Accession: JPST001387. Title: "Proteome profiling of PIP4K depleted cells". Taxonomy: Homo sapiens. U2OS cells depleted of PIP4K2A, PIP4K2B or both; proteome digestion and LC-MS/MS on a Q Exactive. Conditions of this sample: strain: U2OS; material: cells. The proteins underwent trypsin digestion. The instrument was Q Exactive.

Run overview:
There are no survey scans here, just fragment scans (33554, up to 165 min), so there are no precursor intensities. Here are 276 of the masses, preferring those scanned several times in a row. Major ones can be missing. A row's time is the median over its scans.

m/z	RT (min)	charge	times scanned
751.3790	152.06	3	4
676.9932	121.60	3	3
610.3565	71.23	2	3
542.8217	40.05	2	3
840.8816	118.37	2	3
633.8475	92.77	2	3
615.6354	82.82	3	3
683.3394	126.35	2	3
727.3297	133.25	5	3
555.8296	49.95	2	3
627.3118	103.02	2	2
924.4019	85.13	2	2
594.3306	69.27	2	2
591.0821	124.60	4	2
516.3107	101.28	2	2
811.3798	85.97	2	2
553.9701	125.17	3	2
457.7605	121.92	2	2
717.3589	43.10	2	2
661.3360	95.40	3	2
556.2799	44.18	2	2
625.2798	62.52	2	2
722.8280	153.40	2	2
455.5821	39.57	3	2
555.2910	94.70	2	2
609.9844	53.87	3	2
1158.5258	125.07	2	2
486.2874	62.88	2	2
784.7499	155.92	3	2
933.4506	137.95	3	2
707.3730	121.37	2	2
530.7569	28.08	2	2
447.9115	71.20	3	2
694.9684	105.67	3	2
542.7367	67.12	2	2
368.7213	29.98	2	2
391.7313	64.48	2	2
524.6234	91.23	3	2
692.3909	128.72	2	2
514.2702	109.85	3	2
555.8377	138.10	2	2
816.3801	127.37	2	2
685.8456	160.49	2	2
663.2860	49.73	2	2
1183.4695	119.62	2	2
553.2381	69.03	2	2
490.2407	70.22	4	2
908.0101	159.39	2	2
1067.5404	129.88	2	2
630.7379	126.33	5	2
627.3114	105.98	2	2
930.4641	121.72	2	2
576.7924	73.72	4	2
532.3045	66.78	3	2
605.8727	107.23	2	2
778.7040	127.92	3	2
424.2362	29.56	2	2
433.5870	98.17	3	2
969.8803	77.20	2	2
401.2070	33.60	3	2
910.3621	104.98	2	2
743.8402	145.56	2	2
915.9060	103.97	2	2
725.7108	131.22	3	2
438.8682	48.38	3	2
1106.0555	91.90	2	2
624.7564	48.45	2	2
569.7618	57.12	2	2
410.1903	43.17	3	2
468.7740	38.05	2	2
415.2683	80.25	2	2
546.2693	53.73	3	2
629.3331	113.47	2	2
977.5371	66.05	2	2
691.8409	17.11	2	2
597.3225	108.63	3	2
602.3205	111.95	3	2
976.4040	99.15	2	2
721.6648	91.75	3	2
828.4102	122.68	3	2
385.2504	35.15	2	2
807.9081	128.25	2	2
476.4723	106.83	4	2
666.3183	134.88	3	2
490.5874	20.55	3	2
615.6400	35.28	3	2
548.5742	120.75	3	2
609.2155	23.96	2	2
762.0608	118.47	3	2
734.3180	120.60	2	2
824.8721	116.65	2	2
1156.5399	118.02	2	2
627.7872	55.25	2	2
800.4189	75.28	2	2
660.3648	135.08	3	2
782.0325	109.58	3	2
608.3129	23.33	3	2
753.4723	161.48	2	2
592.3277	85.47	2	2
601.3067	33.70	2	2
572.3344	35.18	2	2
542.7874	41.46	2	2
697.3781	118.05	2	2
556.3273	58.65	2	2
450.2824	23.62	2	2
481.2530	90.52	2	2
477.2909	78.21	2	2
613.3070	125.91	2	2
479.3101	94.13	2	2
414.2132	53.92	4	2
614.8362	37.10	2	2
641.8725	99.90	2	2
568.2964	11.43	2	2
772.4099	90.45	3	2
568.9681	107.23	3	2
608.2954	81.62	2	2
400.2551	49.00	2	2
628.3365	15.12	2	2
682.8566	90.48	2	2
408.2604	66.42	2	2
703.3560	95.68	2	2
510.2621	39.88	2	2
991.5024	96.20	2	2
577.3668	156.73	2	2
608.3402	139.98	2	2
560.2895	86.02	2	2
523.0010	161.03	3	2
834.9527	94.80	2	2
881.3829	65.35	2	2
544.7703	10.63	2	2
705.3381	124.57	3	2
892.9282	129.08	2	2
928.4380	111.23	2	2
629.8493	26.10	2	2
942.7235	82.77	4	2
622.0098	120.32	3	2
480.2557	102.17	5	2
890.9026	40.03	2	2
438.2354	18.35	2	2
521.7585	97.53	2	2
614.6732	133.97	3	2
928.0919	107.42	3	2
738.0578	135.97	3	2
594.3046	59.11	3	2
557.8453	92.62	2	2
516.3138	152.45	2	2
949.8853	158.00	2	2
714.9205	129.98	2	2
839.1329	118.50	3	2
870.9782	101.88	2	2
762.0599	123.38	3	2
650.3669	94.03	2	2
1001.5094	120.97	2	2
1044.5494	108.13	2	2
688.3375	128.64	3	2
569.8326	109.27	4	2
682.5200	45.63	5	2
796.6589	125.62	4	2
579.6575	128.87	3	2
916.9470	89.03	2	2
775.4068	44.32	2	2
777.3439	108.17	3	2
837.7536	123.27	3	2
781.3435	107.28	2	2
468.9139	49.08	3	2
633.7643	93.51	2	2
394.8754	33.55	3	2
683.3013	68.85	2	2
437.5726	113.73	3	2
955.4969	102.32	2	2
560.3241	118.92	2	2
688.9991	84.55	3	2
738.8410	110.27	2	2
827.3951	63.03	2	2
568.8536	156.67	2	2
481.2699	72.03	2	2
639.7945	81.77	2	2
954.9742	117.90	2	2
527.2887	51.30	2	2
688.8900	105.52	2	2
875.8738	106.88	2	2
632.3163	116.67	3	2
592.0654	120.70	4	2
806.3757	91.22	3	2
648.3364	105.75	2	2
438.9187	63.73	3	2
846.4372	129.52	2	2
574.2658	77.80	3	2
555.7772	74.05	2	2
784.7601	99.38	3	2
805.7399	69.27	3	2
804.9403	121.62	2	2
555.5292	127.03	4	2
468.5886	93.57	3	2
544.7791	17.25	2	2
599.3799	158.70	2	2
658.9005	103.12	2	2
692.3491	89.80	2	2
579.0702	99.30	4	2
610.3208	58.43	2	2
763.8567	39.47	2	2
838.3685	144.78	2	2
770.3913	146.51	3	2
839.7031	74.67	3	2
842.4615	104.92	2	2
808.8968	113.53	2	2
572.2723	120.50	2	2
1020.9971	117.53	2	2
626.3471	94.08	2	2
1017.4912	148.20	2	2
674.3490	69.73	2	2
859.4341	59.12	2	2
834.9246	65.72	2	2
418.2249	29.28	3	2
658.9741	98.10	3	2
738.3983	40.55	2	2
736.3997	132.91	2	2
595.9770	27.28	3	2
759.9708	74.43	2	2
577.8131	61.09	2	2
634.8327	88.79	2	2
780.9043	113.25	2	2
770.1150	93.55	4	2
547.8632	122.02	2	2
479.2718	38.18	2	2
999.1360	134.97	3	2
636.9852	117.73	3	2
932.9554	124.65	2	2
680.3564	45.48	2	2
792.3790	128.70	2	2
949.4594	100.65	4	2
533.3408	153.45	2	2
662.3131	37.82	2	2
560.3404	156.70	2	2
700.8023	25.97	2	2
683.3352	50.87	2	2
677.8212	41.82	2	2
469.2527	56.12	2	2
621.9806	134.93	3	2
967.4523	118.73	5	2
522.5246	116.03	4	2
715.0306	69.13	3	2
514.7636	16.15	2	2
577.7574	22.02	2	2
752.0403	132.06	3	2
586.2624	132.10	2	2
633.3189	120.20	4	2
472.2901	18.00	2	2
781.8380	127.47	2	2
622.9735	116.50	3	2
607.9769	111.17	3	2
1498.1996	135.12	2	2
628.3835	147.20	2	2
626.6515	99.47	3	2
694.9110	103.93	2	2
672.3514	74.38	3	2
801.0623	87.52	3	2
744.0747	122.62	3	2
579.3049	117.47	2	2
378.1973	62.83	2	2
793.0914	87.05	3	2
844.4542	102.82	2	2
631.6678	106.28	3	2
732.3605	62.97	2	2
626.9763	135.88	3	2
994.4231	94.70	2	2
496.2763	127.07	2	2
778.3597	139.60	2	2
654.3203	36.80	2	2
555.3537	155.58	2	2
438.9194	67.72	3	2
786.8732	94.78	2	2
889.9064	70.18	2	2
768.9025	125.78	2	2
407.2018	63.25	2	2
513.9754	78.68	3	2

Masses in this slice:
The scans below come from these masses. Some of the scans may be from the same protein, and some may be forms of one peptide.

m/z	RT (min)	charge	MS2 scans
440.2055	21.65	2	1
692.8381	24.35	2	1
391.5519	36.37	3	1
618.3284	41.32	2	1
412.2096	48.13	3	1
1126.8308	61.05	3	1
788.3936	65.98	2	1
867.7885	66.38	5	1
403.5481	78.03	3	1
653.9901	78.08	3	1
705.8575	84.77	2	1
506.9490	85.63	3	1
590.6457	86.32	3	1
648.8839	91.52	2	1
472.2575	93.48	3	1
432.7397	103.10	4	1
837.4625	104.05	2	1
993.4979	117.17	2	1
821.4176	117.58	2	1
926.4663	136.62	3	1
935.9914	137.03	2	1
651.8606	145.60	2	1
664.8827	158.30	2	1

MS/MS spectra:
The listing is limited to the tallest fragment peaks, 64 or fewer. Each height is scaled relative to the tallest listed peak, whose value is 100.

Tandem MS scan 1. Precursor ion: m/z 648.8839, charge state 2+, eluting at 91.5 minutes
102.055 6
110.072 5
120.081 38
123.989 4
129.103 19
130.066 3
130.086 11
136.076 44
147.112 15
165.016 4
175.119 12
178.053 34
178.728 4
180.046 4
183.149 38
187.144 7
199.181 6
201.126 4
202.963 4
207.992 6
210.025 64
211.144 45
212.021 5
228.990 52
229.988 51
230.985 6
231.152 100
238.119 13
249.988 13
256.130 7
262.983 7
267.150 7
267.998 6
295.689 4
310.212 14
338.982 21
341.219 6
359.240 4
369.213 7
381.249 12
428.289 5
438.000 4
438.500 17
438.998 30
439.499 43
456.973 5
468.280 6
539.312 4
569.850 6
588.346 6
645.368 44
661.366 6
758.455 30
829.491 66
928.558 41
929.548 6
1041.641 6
Putative peptide: ASPLVAIGQTLAR 0.99
Labelled peaks: 175.12 y1; 238.12 b3-H2O; 256.13 b3; 310.21 PLV internal; 341.22 a4; 359.24 y3; 369.21 b4; 381.25 PLVA internal; 468.28 b5; 569.85 y11++; 588.35 y5; 645.37 y6; 758.46 y7; 829.49 y8; 928.56 y9; 1041.64 y10

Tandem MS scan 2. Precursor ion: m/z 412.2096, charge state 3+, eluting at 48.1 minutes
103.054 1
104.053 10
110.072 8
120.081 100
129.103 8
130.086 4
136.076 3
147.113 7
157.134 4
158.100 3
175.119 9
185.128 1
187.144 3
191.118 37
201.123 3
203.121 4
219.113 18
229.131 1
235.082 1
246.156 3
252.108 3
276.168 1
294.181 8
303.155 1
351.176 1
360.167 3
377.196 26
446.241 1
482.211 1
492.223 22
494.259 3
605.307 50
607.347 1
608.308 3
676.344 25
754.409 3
Putative peptide: TLESQAVETEK 0.90
Labelled peaks: 129.10 y1-H2O; 130.09 y1-NH3; 147.11 y1; 187.14 a2; 303.16 y5++; 360.17 y3-NH3; 377.20 y3; 605.31 y5; 676.34 y6

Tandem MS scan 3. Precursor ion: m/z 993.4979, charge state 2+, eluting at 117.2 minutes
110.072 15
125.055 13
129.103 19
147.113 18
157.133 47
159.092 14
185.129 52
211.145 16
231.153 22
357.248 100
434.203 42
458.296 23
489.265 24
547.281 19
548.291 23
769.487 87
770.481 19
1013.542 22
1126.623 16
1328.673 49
Putative peptide: ALSDDGVSDLEDPTLTPLK 0.90
Labelled peaks: 129.10 y1-H2O; 147.11 y1; 157.13 a2; 185.13 b2; 211.15 PL internal; 357.25 y3; 458.30 y4; 769.49 y7; 1013.54 y9; 1126.62 y10; 1328.67 y12

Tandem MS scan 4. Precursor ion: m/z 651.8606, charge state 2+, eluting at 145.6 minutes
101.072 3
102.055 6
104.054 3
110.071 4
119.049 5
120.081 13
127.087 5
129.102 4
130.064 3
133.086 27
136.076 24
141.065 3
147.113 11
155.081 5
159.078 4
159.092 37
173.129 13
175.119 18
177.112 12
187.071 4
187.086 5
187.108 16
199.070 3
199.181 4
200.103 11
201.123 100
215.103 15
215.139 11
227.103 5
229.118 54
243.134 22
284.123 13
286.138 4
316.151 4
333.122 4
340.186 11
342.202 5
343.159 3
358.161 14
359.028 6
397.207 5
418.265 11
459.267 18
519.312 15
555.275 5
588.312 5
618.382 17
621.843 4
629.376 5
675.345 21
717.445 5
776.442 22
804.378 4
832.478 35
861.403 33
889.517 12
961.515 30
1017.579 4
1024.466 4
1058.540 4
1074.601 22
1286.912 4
Putative peptide: DILEDVVTSAIK 0.99
Labelled peaks: 102.06 immonium E; 129.10 y1-H2O; 147.11 y1; 201.12 a2; 229.12 b2; 342.20 b3; 358.16 LED internal; 418.27 y4; 519.31 y5; 618.38 y6; 717.45 y7; 832.48 y8; 961.52 y9; 1074.60 y10

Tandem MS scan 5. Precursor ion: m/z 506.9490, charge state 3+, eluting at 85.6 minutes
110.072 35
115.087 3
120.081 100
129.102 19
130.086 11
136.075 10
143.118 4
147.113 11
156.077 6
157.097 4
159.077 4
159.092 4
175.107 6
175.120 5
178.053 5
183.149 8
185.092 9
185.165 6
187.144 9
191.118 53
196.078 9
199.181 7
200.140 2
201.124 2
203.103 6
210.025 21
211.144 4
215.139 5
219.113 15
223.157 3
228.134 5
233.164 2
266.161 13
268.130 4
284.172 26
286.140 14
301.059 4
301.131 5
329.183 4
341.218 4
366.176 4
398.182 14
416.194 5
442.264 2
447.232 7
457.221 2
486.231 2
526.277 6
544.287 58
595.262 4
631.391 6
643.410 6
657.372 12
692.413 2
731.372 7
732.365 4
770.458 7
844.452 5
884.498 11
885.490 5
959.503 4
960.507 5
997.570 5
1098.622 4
Putative peptide: AFTTTLNLLPYHK 0.99
Labelled peaks: 110.07 immonium H; 120.08 immonium F; 129.10 y1-H2O; 130.09 y1-NH3; 136.08 immonium Y; 147.11 y1; 175.11 TT-CO internal; 183.15 LP-CO internal; 185.09 TT-H2O internal; 187.14 TL-CO internal; 191.12 a2; 200.14 LN-CO internal; 203.10 TT internal; 211.14 LP internal; 215.14 TL internal; 219.11 b2; 228.13 LN internal; 266.16 y2-H2O; 284.17 y2; 301.13 YH internal; 329.18 TLN internal; 341.22 LNL internal; 398.18 PYH internal; 442.26 TLNL internal; 447.23 y3; 526.28 y4-H2O; 544.29 y4; 657.37 y5; 731.37 b7-H2O; 770.46 y6; 844.45 b8-H2O; 884.50 y7; 1098.62 y9

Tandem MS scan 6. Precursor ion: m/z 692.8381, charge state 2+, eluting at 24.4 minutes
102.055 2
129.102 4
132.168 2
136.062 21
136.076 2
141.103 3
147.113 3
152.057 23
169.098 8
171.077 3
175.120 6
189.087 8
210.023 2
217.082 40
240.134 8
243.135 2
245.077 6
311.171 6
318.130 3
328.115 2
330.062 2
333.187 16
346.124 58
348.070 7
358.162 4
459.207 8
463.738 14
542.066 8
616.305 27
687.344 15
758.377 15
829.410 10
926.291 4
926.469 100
Putative peptide: none found

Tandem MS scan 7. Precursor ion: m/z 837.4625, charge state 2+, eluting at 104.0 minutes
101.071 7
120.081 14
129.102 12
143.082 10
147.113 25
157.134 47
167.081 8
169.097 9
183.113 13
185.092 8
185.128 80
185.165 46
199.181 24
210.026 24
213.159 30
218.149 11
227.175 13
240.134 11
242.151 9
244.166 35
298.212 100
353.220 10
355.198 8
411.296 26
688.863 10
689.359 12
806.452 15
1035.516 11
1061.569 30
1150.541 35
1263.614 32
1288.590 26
Putative peptide: AILILDNDGDRLFAK 0.99
Labelled peaks: 120.08 immonium F; 129.10 y1-H2O; 147.11 y1; 157.13 a2; 185.13 b2; 199.18 IL-CO internal; 218.15 y2; 227.18 IL internal; 298.21 b3; 411.30 b4; 688.86 y12++; 689.36 y12++ 13C; 806.45 y7; 1035.52 y9; 1150.54 y10

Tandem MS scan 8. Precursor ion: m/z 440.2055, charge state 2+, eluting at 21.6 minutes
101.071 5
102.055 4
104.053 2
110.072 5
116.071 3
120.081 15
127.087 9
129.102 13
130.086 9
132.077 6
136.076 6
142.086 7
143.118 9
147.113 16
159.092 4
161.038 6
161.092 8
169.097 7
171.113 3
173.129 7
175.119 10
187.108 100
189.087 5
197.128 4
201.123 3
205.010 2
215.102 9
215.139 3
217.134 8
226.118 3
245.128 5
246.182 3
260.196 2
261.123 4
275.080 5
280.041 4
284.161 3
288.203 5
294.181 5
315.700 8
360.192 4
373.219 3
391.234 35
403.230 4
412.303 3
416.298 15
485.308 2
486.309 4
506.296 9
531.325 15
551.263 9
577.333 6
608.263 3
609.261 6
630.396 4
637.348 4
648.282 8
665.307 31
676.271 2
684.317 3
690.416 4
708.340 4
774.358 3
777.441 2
Putative peptide: DVNC[+57.0215]PFK 0.99
Labelled peaks: 120.08 immonium F; 129.10 y1-H2O; 130.09 y1-NH3; 147.11 y1; 187.11 a2; 215.10 b2; 217.13 PF-CO internal; 245.13 PF internal; 275.08 NC[+57.0215] internal; 294.18 y2; 391.23 y3; 551.26 y4; 648.28 y5-NH3; 665.31 y5

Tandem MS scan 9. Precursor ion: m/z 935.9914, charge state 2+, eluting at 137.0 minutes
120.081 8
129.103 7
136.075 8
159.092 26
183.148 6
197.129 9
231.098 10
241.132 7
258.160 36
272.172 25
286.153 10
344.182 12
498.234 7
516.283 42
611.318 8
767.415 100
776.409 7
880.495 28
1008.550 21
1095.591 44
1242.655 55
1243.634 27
Putative peptide: WVTEIFSQIPNNGLPR 0.90
Labelled peaks: 120.08 immonium F; 159.09 immonium W; 231.10 TE internal; 258.16 a2; 272.17 y2; 286.15 b2; 344.18 TEI internal; 498.23 b4-H2O; 611.32 b5-H2O; 767.42 y7; 776.41 b6; 880.50 y8; 1008.55 y9; 1095.59 y10; 1242.66 y11

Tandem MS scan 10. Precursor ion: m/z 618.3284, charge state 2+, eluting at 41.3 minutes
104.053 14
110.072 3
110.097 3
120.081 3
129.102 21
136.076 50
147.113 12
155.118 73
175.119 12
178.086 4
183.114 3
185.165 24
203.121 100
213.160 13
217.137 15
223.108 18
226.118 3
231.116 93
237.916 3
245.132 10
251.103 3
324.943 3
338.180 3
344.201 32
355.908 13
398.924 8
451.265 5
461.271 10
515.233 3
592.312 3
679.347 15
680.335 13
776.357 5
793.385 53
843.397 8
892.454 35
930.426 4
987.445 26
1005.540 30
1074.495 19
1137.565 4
Putative peptide: VMLVNSMNTVK 0.99
Labelled peaks: 104.05 immonium M; 129.10 y1-H2O; 147.11 y1; 185.17 LV-CO internal; 203.12 a2; 213.16 LV internal; 217.14 ML-CO internal; 231.12 b2; 245.13 ML internal; 344.20 b3; 461.27 y4; 592.31 y5; 679.35 y6; 776.36 y7-NH3; 793.39 y7; 892.45 y8; 1005.54 y9
Likely co-fragmented peptide: YSGSYNDYLR (2+, m/z 619.28): 175.12 y1; 251.10 b2; 451.27 y3; 680.34 y5; 843.40 y6; 930.43 y7

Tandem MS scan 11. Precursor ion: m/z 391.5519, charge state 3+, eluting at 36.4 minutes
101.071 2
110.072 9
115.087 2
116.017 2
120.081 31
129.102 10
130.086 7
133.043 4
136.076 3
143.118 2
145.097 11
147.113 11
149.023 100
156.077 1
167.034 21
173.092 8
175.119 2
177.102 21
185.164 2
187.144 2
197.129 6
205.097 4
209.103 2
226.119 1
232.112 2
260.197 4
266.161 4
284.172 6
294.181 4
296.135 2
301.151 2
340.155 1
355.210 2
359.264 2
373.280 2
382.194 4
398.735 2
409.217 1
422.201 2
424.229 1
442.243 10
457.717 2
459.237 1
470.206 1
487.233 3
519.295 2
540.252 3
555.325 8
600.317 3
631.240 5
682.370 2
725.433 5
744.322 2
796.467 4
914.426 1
Putative peptide: GFTAAGILSAHK 0.99
Labelled peaks: 110.07 immonium H; 120.08 immonium F; 129.10 y1-H2O; 130.09 y1-NH3; 147.11 y1; 177.10 a2; 205.10 b2; 266.16 y2-H2O; 284.17 y2; 296.14 SAH internal; 301.15 TAAG internal; 355.21 y3; 398.74 y8++; 409.22 LSAH internal; 424.23 y4-H2O; 442.24 y4; 487.23 b6-H2O; 555.33 y5; 600.32 b7-H2O; 725.43 y7; 796.47 y8

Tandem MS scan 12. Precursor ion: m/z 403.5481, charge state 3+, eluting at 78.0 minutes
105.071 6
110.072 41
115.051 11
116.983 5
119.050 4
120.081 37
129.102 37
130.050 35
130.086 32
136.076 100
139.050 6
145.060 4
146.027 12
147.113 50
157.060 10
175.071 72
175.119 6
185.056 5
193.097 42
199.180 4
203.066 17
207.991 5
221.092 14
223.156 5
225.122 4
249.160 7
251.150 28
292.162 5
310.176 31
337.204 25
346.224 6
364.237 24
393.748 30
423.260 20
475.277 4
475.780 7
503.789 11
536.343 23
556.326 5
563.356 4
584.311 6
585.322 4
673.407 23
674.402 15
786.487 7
Putative peptide: DSGYLHLLYK 0.99
Labelled peaks: 110.07 immonium H; 129.10 y1-H2O; 130.09 y1-NH3; 136.08 immonium Y; 145.06 SG internal; 147.11 y1; 175.07 a2; 185.06 b2-H2O; 193.10 GY-CO internal; 203.07 b2; 221.09 GY internal; 223.16 LH-CO internal; 251.15 LH internal; 310.18 y2; 337.20 y5++; 364.24 LHL internal; 393.75 y6++; 423.26 y3; 475.28 y7++; 503.79 y8++; 536.34 y4; 673.41 y5; 786.49 y6

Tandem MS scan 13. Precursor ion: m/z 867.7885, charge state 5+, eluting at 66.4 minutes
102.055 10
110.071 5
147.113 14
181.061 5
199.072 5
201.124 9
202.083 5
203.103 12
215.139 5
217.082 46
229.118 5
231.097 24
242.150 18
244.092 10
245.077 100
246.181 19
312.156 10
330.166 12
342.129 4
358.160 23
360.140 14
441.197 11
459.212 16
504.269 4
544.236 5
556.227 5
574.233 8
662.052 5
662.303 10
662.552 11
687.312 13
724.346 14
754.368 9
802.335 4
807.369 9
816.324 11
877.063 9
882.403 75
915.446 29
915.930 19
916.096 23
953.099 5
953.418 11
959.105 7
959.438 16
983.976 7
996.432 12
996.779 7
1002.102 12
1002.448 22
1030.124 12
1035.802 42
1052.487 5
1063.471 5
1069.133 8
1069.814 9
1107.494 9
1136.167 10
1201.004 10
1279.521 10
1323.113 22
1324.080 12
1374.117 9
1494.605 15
Putative peptide: DELTDLDQSNVTEETPEGEEHHPVADTENKENEVEEVK 0.90
Labelled peaks: 102.06 immonium E; 110.07 immonium H; 147.11 y1; 201.12 VT internal; 202.08 SN internal; 203.10 TE-CO internal; 215.14 LT internal; 217.08 a2; 229.12 DL internal; 231.10 TE internal; 244.09 DQ internal; 245.08 b2; 246.18 y2; 330.17 a3; 342.13 TEE-H2O internal; 358.16 b3; 360.14 TEE internal; 441.20 b4-H2O; 459.21 b4; 504.27 y4; 556.23 b5-H2O; 574.23 b5; 687.31 b6; 724.35 y12++; 802.34 b7; 882.40 y23+++; 915.45 y16++; 916.10 y24+++; 959.11 y25+++; 959.44 y25+++ 13C; 983.98 y17++; 1002.10 y26+++; 1035.80 y27+++; 1052.49 y18++; 1323.11 y23++

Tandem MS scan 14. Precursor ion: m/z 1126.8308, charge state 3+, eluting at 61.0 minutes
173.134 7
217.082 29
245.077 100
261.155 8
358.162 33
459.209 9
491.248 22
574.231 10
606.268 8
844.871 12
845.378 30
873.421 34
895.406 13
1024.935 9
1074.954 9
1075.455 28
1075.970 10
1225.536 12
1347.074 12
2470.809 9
Compared with scan 13, the neutral mass is about 956.44 Da lighter. Recurring here: that scan's b2, b3, b4 and b5.
Putative peptide: DELTDLDQSNVTEETPEGEEHHPVADTENK 0.90
Labelled peaks: 217.08 a2; 245.08 b2; 261.16 y2; 358.16 b3; 459.21 b4; 491.25 y4; 574.23 b5; 606.27 y5; 844.87 y15++; 873.42 y8; 895.41 y16++; 1074.95 y19++

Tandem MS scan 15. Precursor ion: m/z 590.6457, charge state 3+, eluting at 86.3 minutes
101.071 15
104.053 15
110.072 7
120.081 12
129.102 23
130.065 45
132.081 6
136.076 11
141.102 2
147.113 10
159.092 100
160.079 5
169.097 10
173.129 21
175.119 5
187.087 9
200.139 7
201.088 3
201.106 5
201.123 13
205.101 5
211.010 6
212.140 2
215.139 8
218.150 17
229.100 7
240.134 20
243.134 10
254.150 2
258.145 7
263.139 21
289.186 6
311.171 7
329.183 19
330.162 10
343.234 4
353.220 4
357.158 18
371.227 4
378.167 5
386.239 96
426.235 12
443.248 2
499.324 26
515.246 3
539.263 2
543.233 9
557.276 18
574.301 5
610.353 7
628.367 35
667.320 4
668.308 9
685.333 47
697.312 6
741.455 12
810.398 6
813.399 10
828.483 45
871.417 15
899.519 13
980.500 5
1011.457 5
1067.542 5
Putative peptide: KAEPMQWASLELPAAK 0.99
Labelled peaks: 101.07 immonium Q; 104.05 immonium M; 129.10 y1-H2O; 141.10 PA-CO internal; 147.11 y1; 159.09 immonium W; 169.10 PA internal; 200.14 b2; 201.09 AE internal; 201.11 PM-CO internal; 201.12 y2-NH3; 215.14 LE-CO internal; 218.15 y2; 229.10 PM internal; 240.13 PAA internal; 243.13 LE internal; 289.19 y3; 311.17 b3-H2O; 329.18 b3; 353.22 LPAA internal; 357.16 PMQ internal; 371.23 y7++; 386.24 y4; 426.24 b4; 443.25 SLEL internal; 499.32 y5; 515.25 b9++; 539.26 b5-H2O; 557.28 b5; 610.35 y6-H2O; 628.37 y6; 667.32 b6-H2O; 668.31 b6-NH3; 685.33 b6; 741.46 y7; 828.48 y8; 871.42 b7; 899.52 y9

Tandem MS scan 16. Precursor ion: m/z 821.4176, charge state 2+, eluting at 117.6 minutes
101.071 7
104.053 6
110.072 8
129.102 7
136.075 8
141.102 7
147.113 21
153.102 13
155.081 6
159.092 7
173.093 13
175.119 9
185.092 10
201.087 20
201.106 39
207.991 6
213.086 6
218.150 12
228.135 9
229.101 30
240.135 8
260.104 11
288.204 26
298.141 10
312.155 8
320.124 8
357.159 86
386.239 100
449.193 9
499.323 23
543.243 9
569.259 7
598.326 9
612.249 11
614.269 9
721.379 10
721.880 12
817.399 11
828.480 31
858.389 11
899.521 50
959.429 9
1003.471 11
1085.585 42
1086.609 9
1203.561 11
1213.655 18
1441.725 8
Against scan 15, the neutral mass is about 128.09 Da lighter. The peaks in common include that scan's y1, y2, y4, y5, y8 and y9. Moved by the same mass: that scan's b3 to 201.09 (b2 here), b4 to 298.14 (b3 here).
Putative peptide: AEPMQWASLELPAAK 0.99
Labelled peaks: 101.07 immonium Q; 104.05 immonium M; 129.10 y1-H2O; 147.11 y1; 159.09 immonium W; 173.09 a2; 201.09 b2; 201.11 PM-CO internal; 218.15 y2; 229.10 PM internal; 240.14 PAA internal; 260.10 MQ internal; 298.14 b3; 357.16 PMQ internal; 386.24 y4; 499.32 y5; 598.33 y11-H2O++; 721.38 y13++; 721.88 y13++ 13C; 828.48 y8; 899.52 y9; 1085.59 y10; 1213.66 y11

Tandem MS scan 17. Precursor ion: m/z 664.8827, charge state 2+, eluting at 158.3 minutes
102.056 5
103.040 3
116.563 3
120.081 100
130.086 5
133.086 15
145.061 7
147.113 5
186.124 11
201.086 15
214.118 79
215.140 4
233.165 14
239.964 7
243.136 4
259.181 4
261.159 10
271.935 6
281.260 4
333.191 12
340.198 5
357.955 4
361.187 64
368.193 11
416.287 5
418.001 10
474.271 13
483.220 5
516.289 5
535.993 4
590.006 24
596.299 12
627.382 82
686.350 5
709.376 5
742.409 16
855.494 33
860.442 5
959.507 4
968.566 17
Putative peptide: [+43.0058]-GLFIIDPNGVIK 0.90
Labelled peaks: 120.08 immonium F; 130.09 y1-NH3; 147.11 y1; 186.12 a2; 214.12 b2; 233.17 LF-CO internal; 261.16 LF internal; 333.19 a3; 361.19 b3; 368.19 PNGV internal; 416.29 y4; 474.27 b4; 627.38 y6; 742.41 y7; 855.49 y8

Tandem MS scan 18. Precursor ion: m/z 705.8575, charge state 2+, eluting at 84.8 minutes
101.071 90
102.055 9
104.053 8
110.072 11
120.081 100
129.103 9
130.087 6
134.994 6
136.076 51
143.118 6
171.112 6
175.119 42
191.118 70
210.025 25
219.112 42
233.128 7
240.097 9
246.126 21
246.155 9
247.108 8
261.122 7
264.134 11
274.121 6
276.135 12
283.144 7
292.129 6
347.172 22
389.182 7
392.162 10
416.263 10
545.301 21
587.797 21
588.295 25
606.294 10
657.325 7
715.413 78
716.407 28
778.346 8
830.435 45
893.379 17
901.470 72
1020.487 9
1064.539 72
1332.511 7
Putative peptide: AFQYADGLEQLR 0.99
Labelled peaks: 101.07 immonium Q; 102.06 immonium E; 120.08 immonium F; 136.08 immonium Y; 143.12 GL-CO internal; 171.11 GL internal; 175.12 y1; 191.12 a2; 219.11 b2; 264.13 QY-CO internal; 276.14 FQ internal; 292.13 QY internal; 347.17 b3; 416.26 y3; 545.30 y4; 587.80 y10-H2O++; 588.30 y10-NH3++; 715.41 y6; 830.44 y7; 901.47 y8; 1064.54 y9

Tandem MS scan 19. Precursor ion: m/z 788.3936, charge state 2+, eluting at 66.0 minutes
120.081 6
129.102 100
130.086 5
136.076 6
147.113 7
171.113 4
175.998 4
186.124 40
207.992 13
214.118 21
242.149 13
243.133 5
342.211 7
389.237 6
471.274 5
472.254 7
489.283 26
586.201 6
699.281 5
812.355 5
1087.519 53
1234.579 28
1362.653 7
Putative peptide: NVKFPDEDEILEK 0.90
Labelled peaks: 120.08 immonium F; 129.10 y1-H2O; 130.09 y1-NH3; 147.11 y1; 186.12 a2; 214.12 b2; 243.13 EI internal; 342.21 b3; 389.24 y3; 471.27 b4-H2O; 472.25 b4-NH3; 489.28 b4; 586.20 PDEDE internal; 699.28 PDEDEI internal; 1087.52 y9; 1234.58 y10; 1362.65 y11

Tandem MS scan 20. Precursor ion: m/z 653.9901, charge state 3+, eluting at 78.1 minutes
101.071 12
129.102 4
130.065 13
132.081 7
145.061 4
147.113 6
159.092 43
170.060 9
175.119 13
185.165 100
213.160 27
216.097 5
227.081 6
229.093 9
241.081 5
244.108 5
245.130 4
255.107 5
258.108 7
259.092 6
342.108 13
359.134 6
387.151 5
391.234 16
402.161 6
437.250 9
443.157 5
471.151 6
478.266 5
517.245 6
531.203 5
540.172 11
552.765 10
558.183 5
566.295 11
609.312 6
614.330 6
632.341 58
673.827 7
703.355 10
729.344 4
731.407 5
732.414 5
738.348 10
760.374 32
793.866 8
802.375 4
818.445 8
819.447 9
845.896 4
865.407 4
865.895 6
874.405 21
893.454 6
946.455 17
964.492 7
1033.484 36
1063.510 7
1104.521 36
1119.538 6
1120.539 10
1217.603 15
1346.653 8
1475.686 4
Putative peptide: LVGSQEELASWGHEYVR 0.99
Labelled peaks: 101.07 immonium Q; 145.06 GS internal; 159.09 immonium W; 175.12 y1; 185.17 a2; 213.16 b2; 216.10 SQ internal; 241.08 EE-H2O internal; 258.11 QE internal; 259.09 EE internal; 387.15 QEE internal; 402.16 GSQE internal; 437.25 y3; 517.25 y8++; 552.77 y9++; 566.30 y4; 609.31 y10++; 673.83 y11++; 703.36 y5; 729.34 y12-H2O++; 738.35 y12++; 760.37 y6; 793.87 y13-NH3++; 802.38 y13++; 845.90 y14++; 865.41 y15-H2O++; 865.90 y15-NH3++; 874.41 y15++; 946.46 y7; 1033.48 y8; 1104.52 y9; 1217.60 y10; 1346.65 y11; 1475.69 y12
Likely co-fragmented peptide: WGDESVPGSPFK (2+, m/z 653.31): 147.11 y1; 244.11 b2; 359.13 b3; 391.23 y3; 478.27 y4; 632.34 y6; 731.41 y7; 818.45 y8; 1119.54 y11

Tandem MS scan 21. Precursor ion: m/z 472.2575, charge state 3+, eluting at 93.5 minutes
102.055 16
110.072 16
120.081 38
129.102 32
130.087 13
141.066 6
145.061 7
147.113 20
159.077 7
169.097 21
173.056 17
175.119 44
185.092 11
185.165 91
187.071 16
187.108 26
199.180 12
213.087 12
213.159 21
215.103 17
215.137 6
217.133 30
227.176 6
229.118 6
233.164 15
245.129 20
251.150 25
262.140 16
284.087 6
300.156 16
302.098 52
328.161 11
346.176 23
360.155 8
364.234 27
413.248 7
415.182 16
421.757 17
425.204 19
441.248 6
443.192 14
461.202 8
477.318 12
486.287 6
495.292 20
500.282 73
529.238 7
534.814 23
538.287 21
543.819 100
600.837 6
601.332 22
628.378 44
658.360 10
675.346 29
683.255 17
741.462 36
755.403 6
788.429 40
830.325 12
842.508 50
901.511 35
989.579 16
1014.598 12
Putative peptide: VDGEIILHLYDK 0.99
Labelled peaks: 102.06 immonium E; 110.07 immonium H; 129.10 y1-H2O; 130.09 y1-NH3; 147.11 y1; 187.11 a2; 215.10 b2; 262.14 y2; 284.09 DGE-H2O internal; 300.16 GEI internal; 302.10 DGE internal; 364.23 ILH internal; 415.18 DGEI internal; 425.20 y3; 477.32 IILH internal; 529.24 HLYD internal; 538.29 y4; 600.84 y10++; 675.35 y5; 788.43 y6; 901.51 y7; 1014.60 y8

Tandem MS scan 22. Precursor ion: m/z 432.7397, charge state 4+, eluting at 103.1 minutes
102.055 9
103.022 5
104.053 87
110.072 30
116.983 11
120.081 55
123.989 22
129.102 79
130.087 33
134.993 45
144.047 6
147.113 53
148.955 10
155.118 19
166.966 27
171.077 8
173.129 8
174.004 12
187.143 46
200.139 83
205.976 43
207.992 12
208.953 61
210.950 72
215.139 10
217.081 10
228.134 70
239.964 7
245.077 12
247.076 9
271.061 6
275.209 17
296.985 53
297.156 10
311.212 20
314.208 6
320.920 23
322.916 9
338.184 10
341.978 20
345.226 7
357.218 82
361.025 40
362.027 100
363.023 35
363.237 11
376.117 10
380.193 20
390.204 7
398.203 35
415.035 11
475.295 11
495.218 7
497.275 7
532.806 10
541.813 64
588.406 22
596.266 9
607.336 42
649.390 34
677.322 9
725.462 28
Putative peptide: NLSTVMDEIHTVLKK 0.99
Labelled peaks: 102.06 immonium E; 104.05 immonium M; 110.07 immonium H; 129.10 y1-H2O; 130.09 y1-NH3; 147.11 y1; 200.14 a2; 228.13 b2; 275.21 y2; 297.16 b3-H2O; 314.21 TVL internal; 338.18 HTV internal; 363.24 y6++; 376.12 MDE internal; 380.19 EIH internal; 398.20 b4-H2O; 475.30 y8-H2O++; 495.22 DEIH internal; 497.28 b5-H2O; 532.81 y9-H2O++; 541.81 y9++; 588.41 y5; 607.34 y10++; 725.46 y6

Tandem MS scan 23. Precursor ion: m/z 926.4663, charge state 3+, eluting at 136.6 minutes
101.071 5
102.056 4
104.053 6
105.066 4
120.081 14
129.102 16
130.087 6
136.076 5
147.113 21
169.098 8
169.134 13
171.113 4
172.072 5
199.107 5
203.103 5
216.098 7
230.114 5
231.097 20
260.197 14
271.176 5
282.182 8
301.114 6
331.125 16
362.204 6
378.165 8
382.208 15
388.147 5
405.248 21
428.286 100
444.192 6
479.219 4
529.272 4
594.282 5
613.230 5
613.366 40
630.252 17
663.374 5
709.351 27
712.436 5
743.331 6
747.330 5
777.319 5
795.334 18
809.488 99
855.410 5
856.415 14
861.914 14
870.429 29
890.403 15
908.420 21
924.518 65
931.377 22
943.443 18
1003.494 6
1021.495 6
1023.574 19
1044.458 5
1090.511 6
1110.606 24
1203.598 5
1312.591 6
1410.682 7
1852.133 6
Putative peptide: TEFTQGMILPTM[+15.9949]NGESVDPVGQPALK with an M+1 precursor 0.70; or TEFTQGMILPTM[+15.9949]N[+0.9840]GESVDPVGQPALK 0.20
Labelled peaks (best match): 101.07 immonium Q; 102.06 immonium E; 104.05 immonium M; 120.08 immonium F; 129.10 y1-H2O; 130.09 y1-NH3; 147.11 y1; 169.10 PA internal; 171.11 PT-CO internal; 172.07 NG internal; 199.11 PT internal; 203.10 a2; 230.11 TQ internal; 231.10 b2; 260.20 y2; 282.18 PAL internal; 301.11 NGE internal; 378.17 b3; 382.21 PVGQ internal; 388.15 NGES internal; 405.25 y8++; 428.29 y4; 479.22 b4; 613.37 y6; 712.44 y7; 777.32 b7-H2O; 795.33 b7; 809.49 y8; 890.40 b8-H2O; 908.42 b8; 924.52 y9; 1003.49 b9-H2O; 1021.50 b9; 1023.57 y10; 1110.61 y11

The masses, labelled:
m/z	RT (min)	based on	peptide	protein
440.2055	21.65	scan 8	DVNC[+57.0215]PFK	RTRAF
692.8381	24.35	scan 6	no label	-
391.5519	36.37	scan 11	GFTAAGILSAHK	PYCR2
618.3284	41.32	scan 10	VMLVNSMNTVK	VCL
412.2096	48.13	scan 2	TLESQAVETEK	NLE1
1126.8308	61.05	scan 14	DELTDLDQSNVTEETPEGEEHHPVADTENK	a variant or close relative of SERBP1
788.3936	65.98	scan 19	NVKFPDEDEILEK	EIF2S2
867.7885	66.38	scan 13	DELTDLDQSNVTEETPEGEEHHPVADTENKENEVEEVK	a variant or close relative of SERBP1
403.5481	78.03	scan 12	DSGYLHLLYK	NUP214
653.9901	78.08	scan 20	LVGSQEELASWGHEYVR	PSMD2
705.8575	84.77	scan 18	AFQYADGLEQLR	DOHH
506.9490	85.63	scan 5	AFTTTLNLLPYHK	NRDC
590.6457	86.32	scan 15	KAEPMQWASLELPAAK	CHORDC1
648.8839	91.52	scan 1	ASPLVAIGQTLAR	SLX9
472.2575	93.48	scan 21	VDGEIILHLYDK	ASNS
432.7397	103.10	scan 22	NLSTVMDEIHTVLKK	CCAR1
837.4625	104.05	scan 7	AILILDNDGDRLFAK	COPZ1
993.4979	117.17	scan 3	ALSDDGVSDLEDPTLTPLK	GSDME
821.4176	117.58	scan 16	AEPMQWASLELPAAK	CHORDC1
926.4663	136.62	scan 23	TEFTQGMILPTM[+15.9949]NGESVDPVGQPALK with an M+1 precursor (uncertain)	AHSA1
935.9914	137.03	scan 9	WVTEIFSQIPNNGLPR	NRDC
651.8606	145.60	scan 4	DILEDVVTSAIK	ARFGEF2
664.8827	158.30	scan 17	[+43.0058]-GLFIIDPNGVIK	PRDX3

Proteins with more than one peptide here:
- Scans 5 and 9: 2 peptides of Nardilysin (NRDC, O43847). These scans cover residues 395-410 and 1136-1148 of its 1151 residues.
- Scans 13 and 14: 2 peptides of SERPINE1 mRNA-binding protein 1 (SERBP1, Q8NC51) or of its close relatives.
- Scans 15 and 16: 2 peptides of Cysteine and histidine-rich domain-containing protein 1 (CHORDC1, Q9UHD1). These scans cover residues 306-321 of its 332 residues.